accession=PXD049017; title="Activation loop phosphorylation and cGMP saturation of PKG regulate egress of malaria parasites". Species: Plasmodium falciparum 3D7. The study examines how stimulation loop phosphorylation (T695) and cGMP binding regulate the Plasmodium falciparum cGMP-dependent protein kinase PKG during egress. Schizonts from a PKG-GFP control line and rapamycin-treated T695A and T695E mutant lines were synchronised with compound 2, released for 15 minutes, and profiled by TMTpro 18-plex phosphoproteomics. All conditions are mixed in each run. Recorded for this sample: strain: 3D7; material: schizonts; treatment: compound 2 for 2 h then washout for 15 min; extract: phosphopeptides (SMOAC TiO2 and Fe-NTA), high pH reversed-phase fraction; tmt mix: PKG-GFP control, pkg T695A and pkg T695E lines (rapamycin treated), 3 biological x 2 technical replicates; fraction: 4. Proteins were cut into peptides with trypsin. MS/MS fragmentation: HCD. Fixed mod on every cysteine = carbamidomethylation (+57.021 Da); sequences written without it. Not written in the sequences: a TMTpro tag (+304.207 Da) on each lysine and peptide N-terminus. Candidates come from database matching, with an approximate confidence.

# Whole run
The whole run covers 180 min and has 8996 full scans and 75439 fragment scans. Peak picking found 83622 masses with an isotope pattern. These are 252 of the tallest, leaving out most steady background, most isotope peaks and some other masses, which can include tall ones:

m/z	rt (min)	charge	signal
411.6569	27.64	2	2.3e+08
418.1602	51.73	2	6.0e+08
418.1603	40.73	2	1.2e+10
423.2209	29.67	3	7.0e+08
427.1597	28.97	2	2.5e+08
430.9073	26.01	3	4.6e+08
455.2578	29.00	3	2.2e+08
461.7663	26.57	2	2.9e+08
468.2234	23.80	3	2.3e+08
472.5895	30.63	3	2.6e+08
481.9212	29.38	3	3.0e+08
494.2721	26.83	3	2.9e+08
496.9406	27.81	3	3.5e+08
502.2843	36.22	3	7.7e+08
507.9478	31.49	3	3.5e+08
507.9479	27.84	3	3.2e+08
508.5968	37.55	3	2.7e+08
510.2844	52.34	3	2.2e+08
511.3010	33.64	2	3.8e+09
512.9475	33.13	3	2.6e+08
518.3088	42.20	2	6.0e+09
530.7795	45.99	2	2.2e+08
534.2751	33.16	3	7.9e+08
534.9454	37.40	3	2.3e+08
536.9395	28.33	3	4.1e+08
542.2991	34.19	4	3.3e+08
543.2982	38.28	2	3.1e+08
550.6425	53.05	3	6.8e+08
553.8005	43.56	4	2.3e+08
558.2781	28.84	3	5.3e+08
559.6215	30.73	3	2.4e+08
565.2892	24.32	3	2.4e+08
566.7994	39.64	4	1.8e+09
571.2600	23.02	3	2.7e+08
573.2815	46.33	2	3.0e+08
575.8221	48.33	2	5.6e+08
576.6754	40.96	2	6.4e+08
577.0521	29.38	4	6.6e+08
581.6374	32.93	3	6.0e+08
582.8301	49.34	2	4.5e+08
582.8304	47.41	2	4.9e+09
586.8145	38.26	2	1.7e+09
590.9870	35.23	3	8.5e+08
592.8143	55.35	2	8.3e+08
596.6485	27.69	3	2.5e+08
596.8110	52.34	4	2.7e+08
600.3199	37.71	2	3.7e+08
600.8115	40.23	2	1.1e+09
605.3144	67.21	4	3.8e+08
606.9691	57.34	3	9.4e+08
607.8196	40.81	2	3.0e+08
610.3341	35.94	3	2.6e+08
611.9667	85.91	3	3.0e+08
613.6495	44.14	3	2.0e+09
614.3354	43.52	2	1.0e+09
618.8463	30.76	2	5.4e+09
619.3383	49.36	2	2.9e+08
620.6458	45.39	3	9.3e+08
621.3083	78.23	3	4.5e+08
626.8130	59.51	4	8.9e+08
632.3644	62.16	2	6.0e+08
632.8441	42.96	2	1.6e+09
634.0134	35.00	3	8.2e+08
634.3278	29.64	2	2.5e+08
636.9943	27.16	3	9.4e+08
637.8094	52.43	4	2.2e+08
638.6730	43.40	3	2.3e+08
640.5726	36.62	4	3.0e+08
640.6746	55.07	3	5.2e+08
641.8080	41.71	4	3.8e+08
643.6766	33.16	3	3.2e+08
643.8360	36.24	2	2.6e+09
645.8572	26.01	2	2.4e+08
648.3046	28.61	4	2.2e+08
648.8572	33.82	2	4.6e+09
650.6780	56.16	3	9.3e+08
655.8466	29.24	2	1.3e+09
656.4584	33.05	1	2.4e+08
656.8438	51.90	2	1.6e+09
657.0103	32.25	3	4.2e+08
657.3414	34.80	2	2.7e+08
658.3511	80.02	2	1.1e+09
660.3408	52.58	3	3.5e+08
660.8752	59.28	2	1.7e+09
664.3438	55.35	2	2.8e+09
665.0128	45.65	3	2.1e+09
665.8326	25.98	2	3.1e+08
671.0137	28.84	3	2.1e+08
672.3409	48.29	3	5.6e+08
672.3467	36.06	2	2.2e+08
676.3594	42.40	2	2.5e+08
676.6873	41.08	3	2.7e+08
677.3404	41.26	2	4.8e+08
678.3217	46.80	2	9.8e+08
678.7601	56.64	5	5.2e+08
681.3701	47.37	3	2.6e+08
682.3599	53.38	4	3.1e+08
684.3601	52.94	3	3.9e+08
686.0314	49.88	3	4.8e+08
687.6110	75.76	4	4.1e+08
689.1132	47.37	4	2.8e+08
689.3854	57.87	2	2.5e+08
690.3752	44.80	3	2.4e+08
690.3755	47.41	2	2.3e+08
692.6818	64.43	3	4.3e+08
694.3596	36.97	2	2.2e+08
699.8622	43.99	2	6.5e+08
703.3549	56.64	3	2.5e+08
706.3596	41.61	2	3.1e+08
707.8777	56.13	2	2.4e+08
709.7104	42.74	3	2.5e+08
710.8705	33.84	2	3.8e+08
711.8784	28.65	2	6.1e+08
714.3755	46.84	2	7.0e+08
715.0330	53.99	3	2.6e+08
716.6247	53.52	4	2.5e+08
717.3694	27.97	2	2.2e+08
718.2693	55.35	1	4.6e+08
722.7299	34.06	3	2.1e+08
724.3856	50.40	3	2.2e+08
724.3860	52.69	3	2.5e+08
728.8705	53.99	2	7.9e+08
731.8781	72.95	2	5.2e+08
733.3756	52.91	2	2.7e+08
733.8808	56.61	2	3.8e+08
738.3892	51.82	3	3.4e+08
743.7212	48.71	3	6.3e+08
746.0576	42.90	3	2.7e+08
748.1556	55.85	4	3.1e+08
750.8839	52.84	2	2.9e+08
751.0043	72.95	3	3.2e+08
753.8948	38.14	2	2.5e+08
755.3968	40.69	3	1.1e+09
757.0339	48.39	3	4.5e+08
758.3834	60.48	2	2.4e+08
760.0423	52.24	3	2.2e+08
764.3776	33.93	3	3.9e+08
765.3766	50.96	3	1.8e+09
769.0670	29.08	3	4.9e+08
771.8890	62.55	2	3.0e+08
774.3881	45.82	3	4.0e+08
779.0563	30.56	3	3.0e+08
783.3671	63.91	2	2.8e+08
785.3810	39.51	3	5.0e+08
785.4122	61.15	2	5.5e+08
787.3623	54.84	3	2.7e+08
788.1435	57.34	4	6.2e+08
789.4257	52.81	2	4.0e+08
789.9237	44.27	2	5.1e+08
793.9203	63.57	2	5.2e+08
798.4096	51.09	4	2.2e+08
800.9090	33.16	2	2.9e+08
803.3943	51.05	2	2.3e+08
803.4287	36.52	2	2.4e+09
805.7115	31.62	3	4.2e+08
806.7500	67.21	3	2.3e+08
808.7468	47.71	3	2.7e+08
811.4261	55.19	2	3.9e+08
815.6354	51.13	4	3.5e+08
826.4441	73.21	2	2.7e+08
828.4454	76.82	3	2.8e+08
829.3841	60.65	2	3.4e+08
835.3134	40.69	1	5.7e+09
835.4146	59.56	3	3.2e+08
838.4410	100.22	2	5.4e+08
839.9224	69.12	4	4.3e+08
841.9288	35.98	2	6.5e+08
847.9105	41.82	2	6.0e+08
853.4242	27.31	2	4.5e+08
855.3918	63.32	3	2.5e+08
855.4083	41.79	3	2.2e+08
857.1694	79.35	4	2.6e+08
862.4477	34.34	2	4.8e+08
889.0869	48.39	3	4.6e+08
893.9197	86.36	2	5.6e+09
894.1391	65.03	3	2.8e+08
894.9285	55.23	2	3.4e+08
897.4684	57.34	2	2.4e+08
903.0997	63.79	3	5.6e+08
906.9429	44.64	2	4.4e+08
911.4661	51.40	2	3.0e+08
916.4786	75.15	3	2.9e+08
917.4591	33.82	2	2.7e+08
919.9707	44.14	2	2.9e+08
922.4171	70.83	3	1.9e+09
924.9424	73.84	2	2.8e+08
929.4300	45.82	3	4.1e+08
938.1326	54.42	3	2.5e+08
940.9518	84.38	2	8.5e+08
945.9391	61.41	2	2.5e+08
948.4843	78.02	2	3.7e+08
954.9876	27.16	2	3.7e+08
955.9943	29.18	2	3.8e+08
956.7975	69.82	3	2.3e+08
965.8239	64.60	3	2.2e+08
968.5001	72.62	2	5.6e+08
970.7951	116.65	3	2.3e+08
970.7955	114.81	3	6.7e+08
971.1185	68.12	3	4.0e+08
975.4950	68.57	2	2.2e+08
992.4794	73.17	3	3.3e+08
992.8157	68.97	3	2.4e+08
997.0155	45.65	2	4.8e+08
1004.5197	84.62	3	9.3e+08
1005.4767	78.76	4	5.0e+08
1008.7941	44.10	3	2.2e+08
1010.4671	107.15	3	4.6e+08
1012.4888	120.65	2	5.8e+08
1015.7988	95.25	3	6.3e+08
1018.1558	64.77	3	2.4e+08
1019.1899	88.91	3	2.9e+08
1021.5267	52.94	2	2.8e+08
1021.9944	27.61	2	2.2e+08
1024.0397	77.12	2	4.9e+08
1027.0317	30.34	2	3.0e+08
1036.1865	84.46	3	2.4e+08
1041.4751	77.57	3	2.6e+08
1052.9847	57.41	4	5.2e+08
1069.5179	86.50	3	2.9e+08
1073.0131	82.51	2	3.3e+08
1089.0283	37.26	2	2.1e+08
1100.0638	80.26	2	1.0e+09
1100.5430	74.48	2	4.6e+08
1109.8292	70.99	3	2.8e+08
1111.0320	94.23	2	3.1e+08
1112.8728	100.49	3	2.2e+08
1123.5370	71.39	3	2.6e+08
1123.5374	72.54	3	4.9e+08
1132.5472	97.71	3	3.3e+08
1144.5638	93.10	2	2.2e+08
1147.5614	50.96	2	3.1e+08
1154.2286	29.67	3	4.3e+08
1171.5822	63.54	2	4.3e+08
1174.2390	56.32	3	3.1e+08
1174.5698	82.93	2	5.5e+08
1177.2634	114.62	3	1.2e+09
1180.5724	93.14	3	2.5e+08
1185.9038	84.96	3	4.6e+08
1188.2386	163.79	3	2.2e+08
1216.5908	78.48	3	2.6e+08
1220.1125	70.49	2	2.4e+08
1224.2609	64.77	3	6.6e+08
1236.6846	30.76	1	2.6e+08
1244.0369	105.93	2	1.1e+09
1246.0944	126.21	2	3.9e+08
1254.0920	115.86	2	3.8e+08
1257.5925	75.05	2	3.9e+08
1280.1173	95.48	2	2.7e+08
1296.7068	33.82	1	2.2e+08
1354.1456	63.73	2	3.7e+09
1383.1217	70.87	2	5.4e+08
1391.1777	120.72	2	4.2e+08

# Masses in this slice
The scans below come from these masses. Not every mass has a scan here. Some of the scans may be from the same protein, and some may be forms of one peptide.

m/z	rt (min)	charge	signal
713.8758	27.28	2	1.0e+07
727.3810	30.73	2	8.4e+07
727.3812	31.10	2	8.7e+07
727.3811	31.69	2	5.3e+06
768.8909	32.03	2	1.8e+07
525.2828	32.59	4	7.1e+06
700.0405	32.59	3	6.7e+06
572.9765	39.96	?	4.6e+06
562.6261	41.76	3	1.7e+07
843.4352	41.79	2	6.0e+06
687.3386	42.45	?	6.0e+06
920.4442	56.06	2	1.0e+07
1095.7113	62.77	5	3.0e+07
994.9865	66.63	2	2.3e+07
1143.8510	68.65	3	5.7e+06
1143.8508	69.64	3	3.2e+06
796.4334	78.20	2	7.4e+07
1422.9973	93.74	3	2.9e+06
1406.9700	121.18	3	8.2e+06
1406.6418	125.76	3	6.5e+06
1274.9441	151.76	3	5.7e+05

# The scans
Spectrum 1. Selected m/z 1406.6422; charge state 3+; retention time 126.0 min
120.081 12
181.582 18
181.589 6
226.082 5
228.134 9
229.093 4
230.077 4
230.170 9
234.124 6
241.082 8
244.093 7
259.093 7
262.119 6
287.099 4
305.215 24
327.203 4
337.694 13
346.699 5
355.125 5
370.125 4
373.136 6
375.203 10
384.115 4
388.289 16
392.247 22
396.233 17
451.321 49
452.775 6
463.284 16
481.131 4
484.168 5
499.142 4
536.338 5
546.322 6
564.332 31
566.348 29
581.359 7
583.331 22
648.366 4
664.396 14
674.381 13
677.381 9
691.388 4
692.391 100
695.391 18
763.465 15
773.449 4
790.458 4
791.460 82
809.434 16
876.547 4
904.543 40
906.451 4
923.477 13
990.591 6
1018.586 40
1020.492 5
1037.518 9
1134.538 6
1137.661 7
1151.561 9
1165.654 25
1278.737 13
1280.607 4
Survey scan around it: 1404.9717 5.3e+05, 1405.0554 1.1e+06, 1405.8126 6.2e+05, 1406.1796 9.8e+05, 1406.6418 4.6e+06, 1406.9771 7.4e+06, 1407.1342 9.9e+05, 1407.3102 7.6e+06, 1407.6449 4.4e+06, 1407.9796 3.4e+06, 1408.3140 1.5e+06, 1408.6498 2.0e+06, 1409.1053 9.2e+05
Candidate sequences:
1. SATQVLNFLVNGDDGGDGNEEEENEENNNNEDK (high, 99%)
Protein: Peroxiredoxin (PF3D7_1027300, Q8IJD0)
Peaks accounted for:
692.391 → b4
791.460 → b5
451.321 → y1
1018.586 → b7
904.543 → b6
564.332 → b3
566.348 → y2
1165.654 → b8
305.215 → cleaved tag
392.247 → b1
695.391 → y3
809.434 → y4
463.284 → b2
763.465 → a5
664.396 → a4
674.381 → b4-H2O
923.477 → y5
1278.737 → b9
120.081 → imm(F)
375.203 → internal LNF
1037.518 → y6
228.134 → internal QV
677.381 → y3-H2O
1151.561 → y7
241.082 → internal EE-H2O
244.093 → internal NE
1137.661 → a8
259.093 → internal EE
990.591 → a7
546.322 → b3-H2O
262.119 → internal NF
373.136 → internal NEE
1134.538 → y7-NH3
234.124 → internal NF-CO
355.125 → internal NEE-H2O
226.082 → internal NE-H2O
1020.492 → y6-NH3
536.338 → a3
327.203 → internal VLN
1280.607 → y8
287.099 → internal NGD
876.547 → a6
773.449 → b5-H2O
906.451 → y5-NH3
229.093 → internal NN
230.077 → internal DGG

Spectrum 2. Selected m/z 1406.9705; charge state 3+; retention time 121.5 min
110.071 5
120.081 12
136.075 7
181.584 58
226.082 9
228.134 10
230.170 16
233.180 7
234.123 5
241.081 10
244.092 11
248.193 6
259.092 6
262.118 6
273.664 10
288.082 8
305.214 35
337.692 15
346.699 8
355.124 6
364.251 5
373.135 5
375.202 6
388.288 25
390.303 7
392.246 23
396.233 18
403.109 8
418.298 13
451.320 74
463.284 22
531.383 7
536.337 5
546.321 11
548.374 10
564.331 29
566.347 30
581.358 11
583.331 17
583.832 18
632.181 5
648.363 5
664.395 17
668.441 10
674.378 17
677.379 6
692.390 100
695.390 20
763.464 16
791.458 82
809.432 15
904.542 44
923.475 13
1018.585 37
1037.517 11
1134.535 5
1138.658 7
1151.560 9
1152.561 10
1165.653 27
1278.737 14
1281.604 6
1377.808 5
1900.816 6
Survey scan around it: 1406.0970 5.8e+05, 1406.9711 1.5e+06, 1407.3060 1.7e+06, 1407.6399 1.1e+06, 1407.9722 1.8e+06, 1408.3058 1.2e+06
Against scan 1, this peptide measures about 0.98 Da heavier. Shared peaks include that scan's b9, y1, y2, y3, y4, y5, y6 and y7.
Candidate sequences:
1. SATQVLNFLVN(+0.98)GDDGGDGNEEEENEENNNNEDK (low, 60%)
2. SATQVLNFLVNGDDGGDGN(+0.98)EEEENEENNNNEDK (very low, 10%)
3. SATQVLNFLVNGDDGGDGNEEEEN(+0.98)EENNNNEDK (very low, 10%)
4. SATQVLNFLVNGDDGGDGNEEEENEENNNNEDK isolated at M+1 (very low, 10%)
Protein: Peroxiredoxin (PF3D7_1027300, Q8IJD0)
Peaks accounted for (first sequence):
692.390 → b4
791.458 → b5
451.320 → y1
904.542 → b6
1018.585 → b7
305.214 → cleaved tag
566.347 → y2
564.331 → b3
1165.653 → b8
392.246 → b1
463.284 → b2
695.390 → y3
664.395 → a4
674.378 → b4-H2O
763.464 → a5
809.432 → y4
1278.737 → b9
923.475 → y5
120.081 → imm(F)
1037.517 → y6
546.321 → b3-H2O
244.092 → internal NE
1152.561 → y7 13C
241.081 → internal EE-H2O
228.134 → internal QV
1151.560 → y7
226.082 → internal NE-H2O
288.082 → internal N(+0.98)GD
403.109 → internal N(+0.98)GDD
375.202 → internal LNF
677.379 → y3-H2O
262.118 → internal NF
259.092 → internal EE
355.124 → internal NEE-H2O
1377.808 → b10
234.123 → internal NF-CO
536.337 → a3
373.135 → internal NEE
364.251 → a1
1134.535 → y7-NH3

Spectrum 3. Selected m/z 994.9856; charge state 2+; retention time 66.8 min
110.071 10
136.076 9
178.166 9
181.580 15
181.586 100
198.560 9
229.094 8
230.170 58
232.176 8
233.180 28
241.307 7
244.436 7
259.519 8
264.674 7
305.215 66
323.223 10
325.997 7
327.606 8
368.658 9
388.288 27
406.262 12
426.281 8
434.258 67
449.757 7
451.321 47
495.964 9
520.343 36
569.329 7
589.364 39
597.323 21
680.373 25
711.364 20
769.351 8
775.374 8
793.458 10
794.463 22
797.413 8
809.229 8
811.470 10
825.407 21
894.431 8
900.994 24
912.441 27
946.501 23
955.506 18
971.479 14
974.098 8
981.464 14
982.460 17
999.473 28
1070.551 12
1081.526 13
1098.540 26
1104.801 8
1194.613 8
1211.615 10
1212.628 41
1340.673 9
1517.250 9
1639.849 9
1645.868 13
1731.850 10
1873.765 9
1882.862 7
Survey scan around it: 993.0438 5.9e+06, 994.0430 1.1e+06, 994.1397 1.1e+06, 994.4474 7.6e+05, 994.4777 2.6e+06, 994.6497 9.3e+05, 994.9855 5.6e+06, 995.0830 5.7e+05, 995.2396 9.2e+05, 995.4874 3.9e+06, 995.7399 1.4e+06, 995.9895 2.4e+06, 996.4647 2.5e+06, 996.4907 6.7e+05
Candidate sequences:
1. EYNNSSVLCS(+79.97)K (high, 99%)
Protein: Uncharacterized protein (PF3D7_0530300, C0H4G8)
Peaks accounted for:
434.258 → b1
305.215 → cleaved tag
451.321 → y1
520.343 → y2-H3PO4
999.473 → b6
912.441 → b5
1098.540 → b7
680.373 → y3-H3PO4
825.407 → b4
597.323 → b2
711.364 → b3
982.460 → b6-H2O 13C
981.464 → b6-H2O
971.479 → a6
406.262 → a1
1070.551 → a7
793.458 → y4-H3PO4
1211.615 → b8
136.076 → imm(Y)
797.413 → a4
769.351 → y10-H2O^2
894.431 → b5-H2O
569.329 → a2

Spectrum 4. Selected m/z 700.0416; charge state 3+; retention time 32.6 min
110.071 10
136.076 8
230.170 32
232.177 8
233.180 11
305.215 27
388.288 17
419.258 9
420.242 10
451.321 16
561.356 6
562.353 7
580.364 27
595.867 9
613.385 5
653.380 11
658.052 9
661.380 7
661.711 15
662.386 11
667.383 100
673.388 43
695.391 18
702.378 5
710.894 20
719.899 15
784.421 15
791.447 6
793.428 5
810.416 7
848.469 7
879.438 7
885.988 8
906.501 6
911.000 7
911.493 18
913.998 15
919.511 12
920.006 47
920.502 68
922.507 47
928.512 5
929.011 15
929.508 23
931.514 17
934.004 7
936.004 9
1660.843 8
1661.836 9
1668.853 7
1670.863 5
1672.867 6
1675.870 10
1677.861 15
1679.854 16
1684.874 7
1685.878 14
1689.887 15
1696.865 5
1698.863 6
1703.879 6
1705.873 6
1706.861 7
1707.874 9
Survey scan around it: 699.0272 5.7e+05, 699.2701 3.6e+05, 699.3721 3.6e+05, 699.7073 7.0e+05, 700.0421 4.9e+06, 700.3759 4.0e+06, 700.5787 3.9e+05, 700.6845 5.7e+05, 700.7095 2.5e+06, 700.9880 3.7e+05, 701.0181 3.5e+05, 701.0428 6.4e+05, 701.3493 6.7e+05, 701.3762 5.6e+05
Candidate sequences:
1. NNKRS(+79.97)DDEK (high, 99%)
Protein: Uncharacterized protein (PF3D7_0530300, C0H4G8)
Peaks accounted for:
667.383 → precursor-H3PO4^3
580.364 → y2
305.215 → cleaved tag
710.894 → b7-H3PO4^2
695.391 → y3
451.321 → y1
1679.854 → y8
653.380 → b6-H3PO4^2
419.258 → b1
595.867 → b5-H3PO4^2
562.353 → y2-H2O
879.438 → y5-H3PO4
810.416 → y4
791.447 → y8-H3PO4^2
561.356 → b4^2

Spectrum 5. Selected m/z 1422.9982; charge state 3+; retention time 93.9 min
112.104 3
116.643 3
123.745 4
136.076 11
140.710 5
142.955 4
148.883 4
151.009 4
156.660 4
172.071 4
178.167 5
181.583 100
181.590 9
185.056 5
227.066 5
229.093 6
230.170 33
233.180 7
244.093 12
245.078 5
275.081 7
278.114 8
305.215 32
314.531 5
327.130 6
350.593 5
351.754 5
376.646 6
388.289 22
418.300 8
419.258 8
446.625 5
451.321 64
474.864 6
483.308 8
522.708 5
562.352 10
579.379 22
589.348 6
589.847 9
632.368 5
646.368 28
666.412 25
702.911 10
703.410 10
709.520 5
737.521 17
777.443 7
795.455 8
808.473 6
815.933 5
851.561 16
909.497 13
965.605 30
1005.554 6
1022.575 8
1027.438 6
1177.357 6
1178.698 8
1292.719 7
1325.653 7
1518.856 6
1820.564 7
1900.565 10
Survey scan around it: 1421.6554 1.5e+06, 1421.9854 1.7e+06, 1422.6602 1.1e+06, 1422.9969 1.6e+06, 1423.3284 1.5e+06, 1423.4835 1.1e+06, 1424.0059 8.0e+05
Candidate sequences:
1. KNNPDNINECNNYDYNEIS(+79.97)EDLNESQK isolated at M+1 (medium, 75%)
2. KNNPDNINECNNY(+79.97)DYNEISEDLNESQK isolated at M+1 (very low, 10%)
3. KNNPDNINECNNYDY(+79.97)NEISEDLNESQK isolated at M+1 (very low, 10%)
Too few site-determining ions to place the modification firmly.
Protein: Uncharacterized protein (PF3D7_0530300, C0H4G8)
Peaks accounted for (first sequence):
451.321 → y1
305.215 → cleaved tag
965.605 → b3
646.368 → b6^2
666.412 → y3
579.379 → y2
737.521 → b1
851.561 → b2
909.497 → y5
244.093 → internal NE
136.076 → imm(Y)
703.410 → b7^2 13C
702.911 → b7^2
562.352 → y2-NH3
589.847 → b5^2 13C
278.114 → internal NY
1022.575 → y6
483.308 → b3^2
795.455 → y4
777.443 → y4-H2O
275.081 → internal CN
1518.856 → b8
327.130 → internal NPD
589.348 → b5^2
229.093 → internal NN
1005.554 → y6-NH3
815.933 → b9-NH3^2
709.520 → a1
227.066 → internal ED-H2O
245.078 → internal ED

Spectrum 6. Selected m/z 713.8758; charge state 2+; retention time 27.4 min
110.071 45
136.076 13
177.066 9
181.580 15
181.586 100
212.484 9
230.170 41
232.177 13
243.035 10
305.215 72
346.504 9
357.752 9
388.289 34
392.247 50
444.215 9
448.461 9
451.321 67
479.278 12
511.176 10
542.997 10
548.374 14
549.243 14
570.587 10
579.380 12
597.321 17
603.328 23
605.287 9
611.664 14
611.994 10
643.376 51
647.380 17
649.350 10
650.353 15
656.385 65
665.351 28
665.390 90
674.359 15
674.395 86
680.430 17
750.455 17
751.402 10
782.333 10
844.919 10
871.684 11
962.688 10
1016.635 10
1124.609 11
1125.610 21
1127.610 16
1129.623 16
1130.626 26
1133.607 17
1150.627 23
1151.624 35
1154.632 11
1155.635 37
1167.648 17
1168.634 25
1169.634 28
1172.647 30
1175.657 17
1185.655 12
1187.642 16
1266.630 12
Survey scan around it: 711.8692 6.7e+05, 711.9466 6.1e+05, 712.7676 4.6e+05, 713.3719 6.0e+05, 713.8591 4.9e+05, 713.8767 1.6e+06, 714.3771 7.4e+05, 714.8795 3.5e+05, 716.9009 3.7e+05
Candidate sequences:
1. SSTS(+79.97)TQK (low, 50%)
2. SST(+79.97)STQK (low, 40%)
Too few site-determining ions to place the modification firmly.
Protein: Peroxiredoxin (PF3D7_1027300, Q8IJD0)
Peaks accounted for (first sequence):
305.215 → cleaved tag
451.321 → y1
392.247 → b1
680.430 → y3
479.278 → b2
579.380 → y2
649.350 → b4-H3PO4

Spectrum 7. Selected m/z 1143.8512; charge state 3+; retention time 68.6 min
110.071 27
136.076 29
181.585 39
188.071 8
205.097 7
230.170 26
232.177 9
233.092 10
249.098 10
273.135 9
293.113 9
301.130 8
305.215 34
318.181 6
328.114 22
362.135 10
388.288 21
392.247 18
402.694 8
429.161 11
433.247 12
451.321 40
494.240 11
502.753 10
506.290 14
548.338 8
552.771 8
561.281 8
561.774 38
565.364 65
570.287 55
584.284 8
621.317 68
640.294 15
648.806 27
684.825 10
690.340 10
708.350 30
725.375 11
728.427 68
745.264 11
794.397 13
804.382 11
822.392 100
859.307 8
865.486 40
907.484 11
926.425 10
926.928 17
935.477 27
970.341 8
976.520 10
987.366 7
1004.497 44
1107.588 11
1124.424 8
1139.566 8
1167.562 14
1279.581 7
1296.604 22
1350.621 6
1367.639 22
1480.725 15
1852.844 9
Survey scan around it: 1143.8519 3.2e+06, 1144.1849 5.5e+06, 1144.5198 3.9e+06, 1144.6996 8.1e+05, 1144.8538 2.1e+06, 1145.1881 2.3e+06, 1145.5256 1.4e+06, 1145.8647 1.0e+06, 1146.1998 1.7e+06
Candidate sequences:
1. SNDSNIS(+79.97)YEALPDDTSNDNQHYNK (high, 99%)
Protein: Uncharacterized protein (PF3D7_0530300, C0H4G8)
Peaks accounted for:
822.392 → b5
621.317 → b3
728.427 → y3
565.364 → y2
1004.497 → b7-H3PO4
451.321 → y1
865.486 → y4
305.215 → cleaved tag
708.350 → b4
136.076 → imm(Y)
935.477 → b6
110.071 → imm(H)
1367.639 → b10-H3PO4
328.114 → internal PDD
1296.604 → b9-H3PO4
392.247 → b1
926.928 → y13^2 13C
1480.725 → b11-H3PO4
506.290 → b2
1167.562 → b8-H3PO4
794.397 → a5
433.247 → y4^2
429.161 → internal PDDT
1107.588 → y6
804.382 → b5-H2O
907.484 → a6
690.340 → b4-H2O
926.425 → y13^2
976.520 → y5-NH3
293.113 → internal YE
273.135 → internal HY-CO
301.130 → internal HY
548.338 → y2-NH3

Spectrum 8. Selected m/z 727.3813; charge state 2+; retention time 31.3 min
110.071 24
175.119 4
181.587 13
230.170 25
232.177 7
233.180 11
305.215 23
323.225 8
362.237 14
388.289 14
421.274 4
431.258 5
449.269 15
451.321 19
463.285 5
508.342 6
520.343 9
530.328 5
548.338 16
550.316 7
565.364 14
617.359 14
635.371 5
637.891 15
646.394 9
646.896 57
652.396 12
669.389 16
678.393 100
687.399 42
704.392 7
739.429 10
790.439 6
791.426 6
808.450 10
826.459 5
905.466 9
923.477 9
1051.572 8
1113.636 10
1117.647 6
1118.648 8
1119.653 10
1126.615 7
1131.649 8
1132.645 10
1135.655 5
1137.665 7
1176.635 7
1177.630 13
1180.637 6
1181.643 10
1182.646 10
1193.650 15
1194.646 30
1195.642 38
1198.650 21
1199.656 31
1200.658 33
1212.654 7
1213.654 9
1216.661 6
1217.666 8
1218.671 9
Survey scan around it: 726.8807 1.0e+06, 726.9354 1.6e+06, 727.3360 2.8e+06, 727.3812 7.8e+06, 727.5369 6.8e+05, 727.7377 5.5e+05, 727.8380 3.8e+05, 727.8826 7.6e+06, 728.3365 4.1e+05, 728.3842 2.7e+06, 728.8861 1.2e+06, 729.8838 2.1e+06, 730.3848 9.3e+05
Candidate sequences:
1. GSVS(+79.97)SSNK (fairly high, 85%)
2. GSVSS(+79.97)SNK (very low, 5%)
3. GS(+79.97)VSSSNK (very low, 5%)
Too few site-determining ions to place the modification firmly.
Protein: Peroxiredoxin (PF3D7_1027300, Q8IJD0)
Peaks accounted for (first sequence):
678.393 → precursor-H3PO4^2
305.215 → cleaved tag
451.321 → y1
548.338 → b3
449.269 → b2
362.237 → b1
617.359 → b4-H3PO4
565.364 → y2
652.396 → y3
808.450 → y5-H3PO4
739.429 → y4
520.343 → a3
905.466 → b7-H3PO4
704.392 → b5-H3PO4
791.426 → b6-H3PO4
431.258 → b2-H2O
635.371 → y3-NH3
530.328 → b3-H2O
421.274 → a2

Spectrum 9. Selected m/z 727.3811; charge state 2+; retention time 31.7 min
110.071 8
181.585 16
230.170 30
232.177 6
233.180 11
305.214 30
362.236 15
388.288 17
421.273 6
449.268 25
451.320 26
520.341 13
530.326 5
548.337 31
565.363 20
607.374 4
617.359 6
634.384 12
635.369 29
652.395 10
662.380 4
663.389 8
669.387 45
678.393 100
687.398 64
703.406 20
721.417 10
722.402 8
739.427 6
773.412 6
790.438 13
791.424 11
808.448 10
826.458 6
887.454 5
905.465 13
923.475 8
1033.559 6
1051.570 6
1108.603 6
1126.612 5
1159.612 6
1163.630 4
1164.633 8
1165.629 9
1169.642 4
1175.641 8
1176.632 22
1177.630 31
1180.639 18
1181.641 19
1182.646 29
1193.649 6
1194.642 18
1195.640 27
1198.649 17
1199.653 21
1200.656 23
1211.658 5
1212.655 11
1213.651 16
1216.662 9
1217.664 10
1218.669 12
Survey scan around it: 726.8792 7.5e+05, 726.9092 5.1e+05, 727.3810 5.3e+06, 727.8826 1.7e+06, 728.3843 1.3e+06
Same precursor as scan 8 and at about the same time. A modification may sit on another residue here, which would move the fragments between the two sites. Recurring here: that scan's b1, b2, b3, y1 and y2.
Candidate sequences:
1. GSVSSS(+79.97)NK (medium, 70%)
2. GSVS(+79.97)SSNK (very low, 15%)
3. GSVSS(+79.97)SNK (very low, 10%)
Too few site-determining ions to place the modification firmly.
Protein: Peroxiredoxin (PF3D7_1027300, Q8IJD0)
Peaks accounted for (first sequence):
678.393 → precursor-H3PO4^2
548.337 → b3
305.214 → cleaved tag
635.369 → b4
451.320 → y1
449.268 → b2
565.363 → y2
362.236 → b1
520.341 → a3
905.465 → b7-H3PO4
634.384 → y3-H3PO4
791.424 → b6-H3PO4
721.417 → y4-H3PO4
808.448 → y5-H3PO4
722.402 → b5
617.359 → b4-H2O
421.273 → a2
530.326 → b3-H2O
607.374 → a4

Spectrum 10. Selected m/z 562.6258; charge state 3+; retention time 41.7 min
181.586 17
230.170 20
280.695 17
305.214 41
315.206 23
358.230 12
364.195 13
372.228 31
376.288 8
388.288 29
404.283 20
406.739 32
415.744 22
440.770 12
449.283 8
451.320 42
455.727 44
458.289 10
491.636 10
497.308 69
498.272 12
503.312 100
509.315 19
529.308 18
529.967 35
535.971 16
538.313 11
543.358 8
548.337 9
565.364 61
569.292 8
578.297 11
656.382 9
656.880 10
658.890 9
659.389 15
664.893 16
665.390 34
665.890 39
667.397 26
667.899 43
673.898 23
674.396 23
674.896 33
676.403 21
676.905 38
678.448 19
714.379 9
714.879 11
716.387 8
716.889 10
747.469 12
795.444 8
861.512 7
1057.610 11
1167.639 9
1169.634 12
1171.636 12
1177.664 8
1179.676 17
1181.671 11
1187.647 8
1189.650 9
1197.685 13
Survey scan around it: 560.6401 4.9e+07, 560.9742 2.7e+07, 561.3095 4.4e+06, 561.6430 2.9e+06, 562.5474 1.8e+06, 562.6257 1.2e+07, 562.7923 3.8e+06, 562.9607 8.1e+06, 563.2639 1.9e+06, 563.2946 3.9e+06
Candidate sequences:
1. VRS(+79.97)NS(+79.97)INK (high, 99%)
Protein: Uncharacterized protein (PF3D7_0530300, C0H4G8)
Peaks accounted for:
565.364 → y2
455.727 → b5-H3PO4^2
451.320 → y1
305.214 → cleaved tag
529.967 → precursor-H3PO4^3
372.228 → b4-H3PO4^2
315.206 → b3-H3PO4^2
404.283 → b1
678.448 → y3
280.695 → b2^2
364.195 → b3^2
747.469 → y4-H3PO4
548.337 → y2-NH3
543.358 → b2-NH3
569.292 → b7-H3PO4^2
376.288 → a1
861.512 → y5-H3PO4

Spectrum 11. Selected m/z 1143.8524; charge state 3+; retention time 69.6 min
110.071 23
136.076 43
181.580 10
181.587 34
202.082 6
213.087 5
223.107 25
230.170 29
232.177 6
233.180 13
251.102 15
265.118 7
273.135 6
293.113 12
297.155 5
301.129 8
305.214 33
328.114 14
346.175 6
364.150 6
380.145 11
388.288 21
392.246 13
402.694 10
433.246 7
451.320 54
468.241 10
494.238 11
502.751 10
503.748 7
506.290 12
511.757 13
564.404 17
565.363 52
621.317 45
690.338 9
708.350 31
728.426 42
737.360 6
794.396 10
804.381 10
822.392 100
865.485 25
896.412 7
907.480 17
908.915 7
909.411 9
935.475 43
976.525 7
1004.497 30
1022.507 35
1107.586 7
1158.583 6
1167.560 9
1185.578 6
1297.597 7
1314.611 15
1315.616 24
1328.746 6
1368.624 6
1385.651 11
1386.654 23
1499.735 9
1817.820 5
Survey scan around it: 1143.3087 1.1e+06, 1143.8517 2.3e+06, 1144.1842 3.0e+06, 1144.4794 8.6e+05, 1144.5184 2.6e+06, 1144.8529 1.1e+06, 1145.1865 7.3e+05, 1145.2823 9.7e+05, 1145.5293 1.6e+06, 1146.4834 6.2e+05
The same precursor as scan 7. A modification may sit on another residue here, which would move the fragments between the two sites. The peaks in common include scan 7's b5, b6, y1, y2, y3, y4, y4^2 and y6.
Candidate sequences:
1. SNDSNISYEALPDDTS(+79.97)NDNQHYNK (low, 55%)
2. SNDSNISYEALPDDT(+79.97)SNDNQHYNK (low, 40%)
Too few site-determining ions to place the modification firmly.
Protein: Uncharacterized protein (PF3D7_0530300, C0H4G8)
Peaks accounted for (first sequence):
822.392 → b5
451.320 → y1
565.363 → y2
621.317 → b3
136.076 → imm(Y)
935.475 → b6
728.426 → y3
1022.507 → b7
305.214 → cleaved tag
708.350 → b4
1004.497 → b7-H2O
865.485 → y4
223.107 → internal SY-CO
110.071 → imm(H)
907.480 → a6
251.102 → internal SY
1314.611 → b9
328.114 → internal PDD
392.246 → b1
506.290 → b2
293.113 → internal YE
380.145 → internal SYE
1385.651 → b10
794.396 → a5
804.381 → b5-H2O
690.338 → b4-H2O
1167.560 → b8-H2O
301.129 → internal HY
433.246 → y4^2
976.525 → y5-NH3
265.118 → internal YE-CO
1107.586 → y6
1297.597 → b9-NH3
364.150 → internal YEA
1368.624 → b10-NH3
273.135 → internal HY-CO
202.082 → internal SN
1185.578 → b8
213.087 → internal PD

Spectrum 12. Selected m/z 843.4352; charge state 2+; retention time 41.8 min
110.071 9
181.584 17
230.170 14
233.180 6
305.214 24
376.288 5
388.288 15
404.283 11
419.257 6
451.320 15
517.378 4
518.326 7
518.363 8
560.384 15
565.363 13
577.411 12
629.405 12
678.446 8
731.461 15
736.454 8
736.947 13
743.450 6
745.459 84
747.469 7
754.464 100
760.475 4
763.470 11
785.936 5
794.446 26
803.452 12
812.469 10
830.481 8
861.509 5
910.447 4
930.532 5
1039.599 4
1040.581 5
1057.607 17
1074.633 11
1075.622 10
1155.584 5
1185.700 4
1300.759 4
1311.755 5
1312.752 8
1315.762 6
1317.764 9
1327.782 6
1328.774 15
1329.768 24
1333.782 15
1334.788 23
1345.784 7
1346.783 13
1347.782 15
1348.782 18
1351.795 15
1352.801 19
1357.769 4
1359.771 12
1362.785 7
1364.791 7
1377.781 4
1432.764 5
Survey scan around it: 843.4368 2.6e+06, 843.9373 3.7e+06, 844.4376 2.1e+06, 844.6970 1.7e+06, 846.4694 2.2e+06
The same neutral mass as scan 10, in a different charge state and at about the same time. Shared peaks include scan 10's b1, y1, y2 and y3.
Candidate sequences:
1. VRS(+79.97)NS(+79.97)INK (high, 99%)
Protein: Uncharacterized protein (PF3D7_0530300, C0H4G8)
Peaks accounted for:
794.446 → precursor-H3PO4^2
305.214 → cleaved tag
451.320 → y1
560.384 → b2
565.363 → y2
629.405 → b3-H3PO4
404.283 → b1
678.446 → y3
747.469 → y4-H3PO4
743.450 → b4-H3PO4
376.288 → a1
861.509 → y5-H3PO4
910.447 → b5-H3PO4

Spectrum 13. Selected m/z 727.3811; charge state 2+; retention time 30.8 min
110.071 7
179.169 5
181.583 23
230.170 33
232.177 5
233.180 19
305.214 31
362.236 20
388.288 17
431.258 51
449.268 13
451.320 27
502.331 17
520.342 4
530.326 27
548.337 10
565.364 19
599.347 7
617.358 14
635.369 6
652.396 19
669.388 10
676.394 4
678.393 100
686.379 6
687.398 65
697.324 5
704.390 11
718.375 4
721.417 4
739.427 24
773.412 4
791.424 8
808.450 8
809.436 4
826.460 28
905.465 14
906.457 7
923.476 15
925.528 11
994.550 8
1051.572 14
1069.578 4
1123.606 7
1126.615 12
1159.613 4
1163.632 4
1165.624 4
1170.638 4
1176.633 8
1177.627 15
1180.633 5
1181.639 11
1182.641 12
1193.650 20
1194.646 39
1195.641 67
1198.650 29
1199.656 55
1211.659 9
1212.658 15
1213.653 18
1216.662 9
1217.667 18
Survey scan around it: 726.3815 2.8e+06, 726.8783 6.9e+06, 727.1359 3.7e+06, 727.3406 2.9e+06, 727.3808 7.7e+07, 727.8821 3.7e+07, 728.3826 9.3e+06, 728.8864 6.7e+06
The same precursor as scan 8 and at about the same time. A modification may sit on another residue here, which would move the fragments between the two sites. Shared peaks include scan 8's b1, y1, y2, y3 and y4.
Candidate sequences:
1. GS(+79.97)VSSSNK (high, 99%)
Protein: Peroxiredoxin (PF3D7_1027300, Q8IJD0)
Peaks accounted for:
678.393 → precursor-H3PO4^2
431.258 → b2-H3PO4
305.214 → cleaved tag
826.460 → y5
451.320 → y1
530.326 → b3-H3PO4
739.427 → y4
362.236 → b1
565.364 → y2
652.396 → y3
905.465 → b7-H3PO4
617.358 → b4-H3PO4
925.528 → y6
704.390 → b5-H3PO4
548.337 → y2-NH3
808.450 → y5-H2O
994.550 → y7-H3PO4
791.424 → b6-H3PO4
635.369 → y3-NH3
697.324 → b4-H2O
809.436 → y5-NH3
721.417 → y4-H2O
718.375 → precursor-H2O^2

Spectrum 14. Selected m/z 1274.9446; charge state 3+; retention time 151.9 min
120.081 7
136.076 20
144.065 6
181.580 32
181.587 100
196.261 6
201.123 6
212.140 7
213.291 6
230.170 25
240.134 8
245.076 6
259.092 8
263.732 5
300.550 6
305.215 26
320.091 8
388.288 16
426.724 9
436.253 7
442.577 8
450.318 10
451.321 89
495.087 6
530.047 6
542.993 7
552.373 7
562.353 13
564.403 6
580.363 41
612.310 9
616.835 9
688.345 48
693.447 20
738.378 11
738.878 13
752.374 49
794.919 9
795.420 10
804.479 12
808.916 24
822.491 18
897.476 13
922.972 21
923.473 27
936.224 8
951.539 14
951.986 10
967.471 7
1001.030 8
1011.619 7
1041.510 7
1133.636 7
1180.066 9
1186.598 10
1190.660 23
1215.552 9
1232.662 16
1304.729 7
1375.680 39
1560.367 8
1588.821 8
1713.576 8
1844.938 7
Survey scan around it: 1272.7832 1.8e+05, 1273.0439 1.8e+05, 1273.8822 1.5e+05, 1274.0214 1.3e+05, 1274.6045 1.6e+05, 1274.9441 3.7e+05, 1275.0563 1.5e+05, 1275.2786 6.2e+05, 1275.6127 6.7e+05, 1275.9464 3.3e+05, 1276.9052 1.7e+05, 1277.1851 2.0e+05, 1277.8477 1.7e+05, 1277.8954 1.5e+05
Candidate sequences: unknown

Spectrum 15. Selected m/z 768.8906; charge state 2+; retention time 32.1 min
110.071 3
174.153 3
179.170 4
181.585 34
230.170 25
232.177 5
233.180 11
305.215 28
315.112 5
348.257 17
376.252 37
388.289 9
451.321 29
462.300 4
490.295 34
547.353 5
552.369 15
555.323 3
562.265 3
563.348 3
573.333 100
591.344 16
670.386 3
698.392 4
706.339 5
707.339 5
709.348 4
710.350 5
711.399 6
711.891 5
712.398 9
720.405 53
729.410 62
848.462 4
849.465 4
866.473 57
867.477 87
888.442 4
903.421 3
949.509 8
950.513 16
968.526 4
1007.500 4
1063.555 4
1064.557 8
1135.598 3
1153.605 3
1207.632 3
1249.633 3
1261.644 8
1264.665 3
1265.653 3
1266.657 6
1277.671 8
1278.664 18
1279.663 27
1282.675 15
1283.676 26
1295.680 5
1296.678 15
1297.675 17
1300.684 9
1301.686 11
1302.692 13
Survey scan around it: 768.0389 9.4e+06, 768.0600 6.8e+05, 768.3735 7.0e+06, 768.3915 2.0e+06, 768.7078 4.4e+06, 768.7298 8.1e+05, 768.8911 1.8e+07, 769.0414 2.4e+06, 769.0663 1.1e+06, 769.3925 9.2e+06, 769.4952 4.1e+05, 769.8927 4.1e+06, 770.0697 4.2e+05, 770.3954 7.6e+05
Candidate sequences:
1. ANT(+79.97)PGCTK (high, 99%)
Protein: Peroxiredoxin (PF3D7_1027300, Q8IJD0)
Peaks accounted for:
573.333 → b3-H3PO4
866.473 → y5
376.252 → b1
490.295 → b2
451.321 → y1
305.215 → cleaved tag
348.257 → a1
552.369 → y2
712.398 → y3
949.509 → y6-H3PO4
315.112 → internal PGC
1063.555 → y7-H3PO4
462.300 → a2
848.462 → y5-H2O
670.386 → b4-H3PO4

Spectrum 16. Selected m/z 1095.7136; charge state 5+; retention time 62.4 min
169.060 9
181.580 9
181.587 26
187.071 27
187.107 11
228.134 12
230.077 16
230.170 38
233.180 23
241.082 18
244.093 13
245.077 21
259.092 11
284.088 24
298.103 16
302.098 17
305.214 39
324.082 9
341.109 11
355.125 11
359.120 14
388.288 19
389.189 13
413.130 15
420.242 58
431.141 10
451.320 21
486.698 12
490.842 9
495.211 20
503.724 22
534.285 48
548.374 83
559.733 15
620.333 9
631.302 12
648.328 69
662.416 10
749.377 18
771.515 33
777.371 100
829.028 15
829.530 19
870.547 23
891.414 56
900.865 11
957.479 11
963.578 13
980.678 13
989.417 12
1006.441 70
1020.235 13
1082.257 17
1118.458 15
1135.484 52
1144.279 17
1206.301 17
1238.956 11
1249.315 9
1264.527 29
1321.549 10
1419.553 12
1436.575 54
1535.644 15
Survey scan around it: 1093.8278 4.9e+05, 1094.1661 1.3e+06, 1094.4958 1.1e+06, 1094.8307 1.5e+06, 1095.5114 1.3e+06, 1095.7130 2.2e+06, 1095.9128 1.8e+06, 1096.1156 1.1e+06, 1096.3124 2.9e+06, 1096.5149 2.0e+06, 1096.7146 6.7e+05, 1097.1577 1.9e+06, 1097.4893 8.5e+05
Candidate sequences:
1. DNNENDEEGDVQGEGEGEGEGDEEKT(+79.97)ADT(+79.97)DKEKPK (high, 99%)
Protein: Peroxiredoxin (PF3D7_1027300, Q8IJD0)
Peaks accounted for:
777.371 → b4
548.374 → y2
1006.441 → b6
648.328 → b3
420.242 → b1
891.414 → b5
1436.575 → b10
1135.484 → b7
534.285 → b2
305.214 → cleaved tag
771.515 → y5^2
1264.527 → b8
187.071 → internal EG
284.088 → internal EGD-H2O
870.547 → y7-H3PO4^2
245.077 → internal DE
451.320 → y1
829.530 → y6^2 13C
749.377 → a4
241.082 → internal EE-H2O
302.098 → internal EGD
230.077 → internal ND
1535.644 → b11
829.028 → y6^2
1118.458 → b7-NH3
359.120 → internal END
244.093 → internal NE
980.678 → y3
963.578 → y9-H3PO4^2
989.417 → b6-NH3
631.302 → b3-NH3
228.134 → internal VQ
1419.553 → b10-NH3
259.092 → internal EE
341.109 → internal END-H2O
1321.549 → b9
431.141 → internal DEEG
169.060 → internal EG-H2O
490.842 → y3^2
620.333 → a3

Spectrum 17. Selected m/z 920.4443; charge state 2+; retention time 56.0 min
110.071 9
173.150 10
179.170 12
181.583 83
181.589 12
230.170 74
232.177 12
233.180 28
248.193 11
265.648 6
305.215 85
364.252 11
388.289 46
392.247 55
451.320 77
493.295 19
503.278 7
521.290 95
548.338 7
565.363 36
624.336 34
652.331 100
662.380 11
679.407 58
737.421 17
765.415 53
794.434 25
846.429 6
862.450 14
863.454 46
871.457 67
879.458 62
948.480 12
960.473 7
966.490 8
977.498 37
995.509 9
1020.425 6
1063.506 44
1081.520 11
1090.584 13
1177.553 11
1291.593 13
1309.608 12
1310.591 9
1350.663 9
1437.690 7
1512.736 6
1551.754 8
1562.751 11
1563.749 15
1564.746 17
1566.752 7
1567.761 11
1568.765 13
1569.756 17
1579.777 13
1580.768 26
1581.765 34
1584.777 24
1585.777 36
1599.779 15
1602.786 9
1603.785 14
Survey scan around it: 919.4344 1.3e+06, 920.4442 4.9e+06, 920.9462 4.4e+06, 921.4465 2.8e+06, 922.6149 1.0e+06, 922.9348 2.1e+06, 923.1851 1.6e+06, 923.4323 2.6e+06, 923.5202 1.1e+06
Candidate sequences:
1. SEMLNS(+79.97)DNNK (high, 99%)
Protein: Uncharacterized protein (PF3D7_0530300, C0H4G8)
Peaks accounted for:
652.331 → b3
521.290 → b2
305.215 → cleaved tag
451.320 → y1
871.457 → precursor-H3PO4^2
879.458 → b5
679.407 → y3
392.247 → b1
765.415 → b4
863.454 → y5-H3PO4
1063.506 → b7-H3PO4
977.498 → y6-H3PO4
565.363 → y2
624.336 → a3
794.434 → y4
493.295 → a2
737.421 → a4
1291.593 → b9-H3PO4
1090.584 → y7-H3PO4
948.480 → b6-H3PO4
364.252 → a1
1177.553 → b8-H3PO4
662.380 → y3-NH3
1350.663 → y9-H3PO4
503.278 → b2-H2O
548.338 → y2-NH3

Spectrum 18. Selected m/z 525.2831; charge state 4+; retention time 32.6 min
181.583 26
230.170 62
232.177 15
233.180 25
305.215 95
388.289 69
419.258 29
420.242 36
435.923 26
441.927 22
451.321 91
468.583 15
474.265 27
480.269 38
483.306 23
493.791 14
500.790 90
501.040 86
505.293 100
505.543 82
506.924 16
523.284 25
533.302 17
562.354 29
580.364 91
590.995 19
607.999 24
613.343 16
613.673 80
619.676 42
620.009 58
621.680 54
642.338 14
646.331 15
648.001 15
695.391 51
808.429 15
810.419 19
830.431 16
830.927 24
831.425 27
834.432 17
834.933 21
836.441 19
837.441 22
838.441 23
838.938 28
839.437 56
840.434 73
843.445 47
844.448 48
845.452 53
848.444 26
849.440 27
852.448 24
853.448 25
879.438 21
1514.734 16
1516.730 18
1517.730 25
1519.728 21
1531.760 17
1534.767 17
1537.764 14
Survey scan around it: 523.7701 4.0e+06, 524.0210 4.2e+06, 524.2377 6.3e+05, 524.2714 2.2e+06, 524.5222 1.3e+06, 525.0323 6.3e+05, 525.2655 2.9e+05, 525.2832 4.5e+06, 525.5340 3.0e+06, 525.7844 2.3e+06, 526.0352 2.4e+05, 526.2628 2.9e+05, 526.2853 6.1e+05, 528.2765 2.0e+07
Same neutral mass as scan 4, at another charge and at about the same time. Shared peaks include scan 4's b1, y1, y2, y3 and y4.
Candidate sequences:
1. NNKRS(+79.97)DDEK (high, 99%)
Protein: Uncharacterized protein (PF3D7_0530300, C0H4G8)
Peaks accounted for:
305.215 → cleaved tag
451.321 → y1
580.364 → y2
500.790 → precursor-H3PO4^4
501.040 → precursor-H3PO4^4 13C
840.434 → y8^2
695.391 → y3
419.258 → b1
562.354 → y2-H2O
831.425 → y8-H2O^2
483.306 → b3^2
879.438 → y5-H3PO4
810.419 → y4
533.302 → b2
506.924 → b7^3
468.583 → b6^3

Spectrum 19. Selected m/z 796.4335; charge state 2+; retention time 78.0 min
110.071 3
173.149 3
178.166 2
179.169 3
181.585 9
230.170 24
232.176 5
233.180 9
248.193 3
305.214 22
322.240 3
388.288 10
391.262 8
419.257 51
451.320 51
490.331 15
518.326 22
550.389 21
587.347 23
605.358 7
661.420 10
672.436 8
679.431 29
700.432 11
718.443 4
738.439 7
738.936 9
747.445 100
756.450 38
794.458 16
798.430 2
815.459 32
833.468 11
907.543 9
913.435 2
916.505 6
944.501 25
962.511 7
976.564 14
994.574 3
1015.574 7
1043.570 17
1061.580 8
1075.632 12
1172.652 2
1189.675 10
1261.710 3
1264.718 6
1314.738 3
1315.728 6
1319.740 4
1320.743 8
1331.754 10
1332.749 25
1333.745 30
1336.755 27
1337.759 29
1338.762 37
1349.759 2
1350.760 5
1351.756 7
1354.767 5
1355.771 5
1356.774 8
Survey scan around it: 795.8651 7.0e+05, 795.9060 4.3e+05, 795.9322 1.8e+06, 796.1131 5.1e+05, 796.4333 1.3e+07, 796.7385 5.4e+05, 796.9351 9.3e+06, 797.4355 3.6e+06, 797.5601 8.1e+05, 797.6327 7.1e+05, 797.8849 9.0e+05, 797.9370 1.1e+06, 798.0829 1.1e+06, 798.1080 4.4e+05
Candidate sequences:
1. NVS(+79.97)LDEVK (high, 99%)
Protein: Uncharacterized protein (PF3D7_0530300, C0H4G8)
Peaks accounted for:
747.445 → precursor-H3PO4^2
419.257 → b1
451.320 → y1
815.459 → b5-H3PO4
679.431 → y3
944.501 → b6-H3PO4
587.347 → b3-H3PO4
305.214 → cleaved tag
518.326 → b2
550.389 → y2
1043.570 → b7-H3PO4
794.458 → y4
490.331 → a2
976.564 → y6-H3PO4
1075.632 → y7-H3PO4
700.432 → b4-H3PO4
661.420 → y3-H2O
907.543 → y5
391.262 → a1
913.435 → b5

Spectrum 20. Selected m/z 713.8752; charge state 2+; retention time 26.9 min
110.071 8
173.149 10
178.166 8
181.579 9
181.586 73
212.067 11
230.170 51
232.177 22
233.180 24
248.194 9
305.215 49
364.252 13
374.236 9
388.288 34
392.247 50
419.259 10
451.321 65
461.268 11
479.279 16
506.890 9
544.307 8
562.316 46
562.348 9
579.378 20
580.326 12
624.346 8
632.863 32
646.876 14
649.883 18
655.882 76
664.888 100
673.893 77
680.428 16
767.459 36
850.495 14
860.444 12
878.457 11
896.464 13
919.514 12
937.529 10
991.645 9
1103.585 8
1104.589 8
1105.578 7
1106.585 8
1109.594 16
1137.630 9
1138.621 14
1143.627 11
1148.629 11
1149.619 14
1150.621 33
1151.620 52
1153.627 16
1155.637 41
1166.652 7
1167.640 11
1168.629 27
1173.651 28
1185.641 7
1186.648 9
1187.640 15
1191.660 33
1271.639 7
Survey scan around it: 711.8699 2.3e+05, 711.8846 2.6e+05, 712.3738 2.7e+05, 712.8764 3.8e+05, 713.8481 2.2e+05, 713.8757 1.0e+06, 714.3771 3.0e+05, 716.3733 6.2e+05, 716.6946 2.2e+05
Candidate sequences:
1. SSTS(+79.97)TQK (medium, 75%)
2. SST(+79.97)STQK (very low, 25%)
Too few site-determining ions to place the modification firmly.
Protein: Peroxiredoxin (PF3D7_1027300, Q8IJD0)
Peaks accounted for (first sequence):
664.888 → precursor-H3PO4^2
451.321 → y1
392.247 → b1
305.215 → cleaved tag
562.316 → b3-H2O
579.378 → y2
479.279 → b2
680.428 → y3
850.495 → y5-H3PO4
364.252 → a1
580.326 → b3
878.457 → b6-H3PO4
461.268 → b2-H2O
937.529 → y6-H3PO4
562.348 → y2-NH3

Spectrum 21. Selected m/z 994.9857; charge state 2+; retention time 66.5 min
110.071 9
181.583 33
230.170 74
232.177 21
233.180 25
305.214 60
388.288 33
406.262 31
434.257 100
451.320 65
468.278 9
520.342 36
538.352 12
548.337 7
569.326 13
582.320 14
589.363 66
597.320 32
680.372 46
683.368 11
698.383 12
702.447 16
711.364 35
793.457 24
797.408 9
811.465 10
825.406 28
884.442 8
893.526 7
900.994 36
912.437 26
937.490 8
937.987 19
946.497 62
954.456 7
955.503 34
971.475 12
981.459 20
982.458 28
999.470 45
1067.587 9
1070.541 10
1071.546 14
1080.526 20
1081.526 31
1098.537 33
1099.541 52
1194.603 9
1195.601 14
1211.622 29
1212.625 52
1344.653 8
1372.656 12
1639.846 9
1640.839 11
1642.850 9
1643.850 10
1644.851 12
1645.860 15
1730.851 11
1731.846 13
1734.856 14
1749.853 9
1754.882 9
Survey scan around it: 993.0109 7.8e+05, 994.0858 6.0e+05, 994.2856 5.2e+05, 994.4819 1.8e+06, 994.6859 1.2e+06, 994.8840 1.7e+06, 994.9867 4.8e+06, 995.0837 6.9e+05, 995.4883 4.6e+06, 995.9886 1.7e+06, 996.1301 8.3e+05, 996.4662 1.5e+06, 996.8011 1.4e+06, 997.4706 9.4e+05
The same precursor as scan 3 and at about the same time. Shared peaks include that scan's b2, b3, b4, b5, b6, b7, b8 and y1.
Candidate sequences:
1. EYNNSSVLCS(+79.97)K (high, 99%)
Protein: Uncharacterized protein (PF3D7_0530300, C0H4G8)
Peaks accounted for:
434.257 → b1
451.320 → y1
305.214 → cleaved tag
680.372 → y3-H3PO4
999.470 → b6
520.342 → y2-H3PO4
711.364 → b3
1098.537 → b7
597.320 → b2
406.262 → a1
1211.622 → b8
825.406 → b4
912.437 → b5
793.457 → y4-H3PO4
981.459 → b6-H2O
1080.526 → b7-H2O
569.326 → a2
971.475 → a6
683.368 → a3
1070.541 → a7
1194.603 → b8-NH3
797.408 → a4
884.442 → a5

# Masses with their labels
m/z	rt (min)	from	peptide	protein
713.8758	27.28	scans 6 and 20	SSTS(+79.97)TQK (site uncertain)	Peroxiredoxin (Q8IJD0)
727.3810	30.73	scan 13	GS(+79.97)VSSSNK	Peroxiredoxin (Q8IJD0)
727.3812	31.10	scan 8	GSVS(+79.97)SSNK (site uncertain)	Peroxiredoxin (Q8IJD0)
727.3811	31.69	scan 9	GSVSSS(+79.97)NK (site uncertain)	Peroxiredoxin (Q8IJD0)
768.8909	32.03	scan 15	ANT(+79.97)PGCTK	Peroxiredoxin (Q8IJD0)
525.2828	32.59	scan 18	NNKRS(+79.97)DDEK	Uncharacterized protein (C0H4G8)
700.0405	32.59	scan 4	NNKRS(+79.97)DDEK	Uncharacterized protein (C0H4G8)
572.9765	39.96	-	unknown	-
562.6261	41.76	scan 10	VRS(+79.97)NS(+79.97)INK	Uncharacterized protein (C0H4G8)
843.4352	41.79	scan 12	VRS(+79.97)NS(+79.97)INK	Uncharacterized protein (C0H4G8)
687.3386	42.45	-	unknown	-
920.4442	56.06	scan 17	SEMLNS(+79.97)DNNK	Uncharacterized protein (C0H4G8)
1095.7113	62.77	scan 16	DNNENDEEGDVQGEGEGEGEGDEEKT(+79.97)ADT(+79.97)DKEKPK	Peroxiredoxin (Q8IJD0)
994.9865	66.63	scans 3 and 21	EYNNSSVLCS(+79.97)K	Uncharacterized protein (C0H4G8)
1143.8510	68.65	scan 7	SNDSNIS(+79.97)YEALPDDTSNDNQHYNK	Uncharacterized protein (C0H4G8)
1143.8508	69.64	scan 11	SNDSNISYEALPDDTS(+79.97)NDNQHYNK (site uncertain)	Uncharacterized protein (C0H4G8)
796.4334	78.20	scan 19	NVS(+79.97)LDEVK	Uncharacterized protein (C0H4G8)
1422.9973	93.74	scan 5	KNNPDNINECNNYDYNEIS(+79.97)EDLNESQK isolated at M+1 (site uncertain)	Uncharacterized protein (C0H4G8)
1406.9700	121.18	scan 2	SATQVLNFLVN(+0.98)GDDGGDGNEEEENEENNNNEDK (modification uncertain)	Peroxiredoxin (Q8IJD0)
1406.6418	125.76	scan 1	SATQVLNFLVNGDDGGDGNEEEENEENNNNEDK	Peroxiredoxin (Q8IJD0)
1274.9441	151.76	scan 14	unknown	-

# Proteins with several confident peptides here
- Scans 1, 2, 6, 8, 9, 13, 15, 16 and 20: 5 peptides of Peroxiredoxin (PF3D7_1027300, Q8IJD0). These scans cover residues 51-58, 147-214, 216-222 and 326-333 of its 393 residues.
- Scans 3, 4, 5, 7, 10, 11, 12, 17, 18, 19 and 21: 7 peptides of Uncharacterized protein (PF3D7_0530300, C0H4G8). These scans cover residues 158-165, 277-284, 423-446, 466-476, 484-492, 682-708 and 980-989 of its 1446 residues.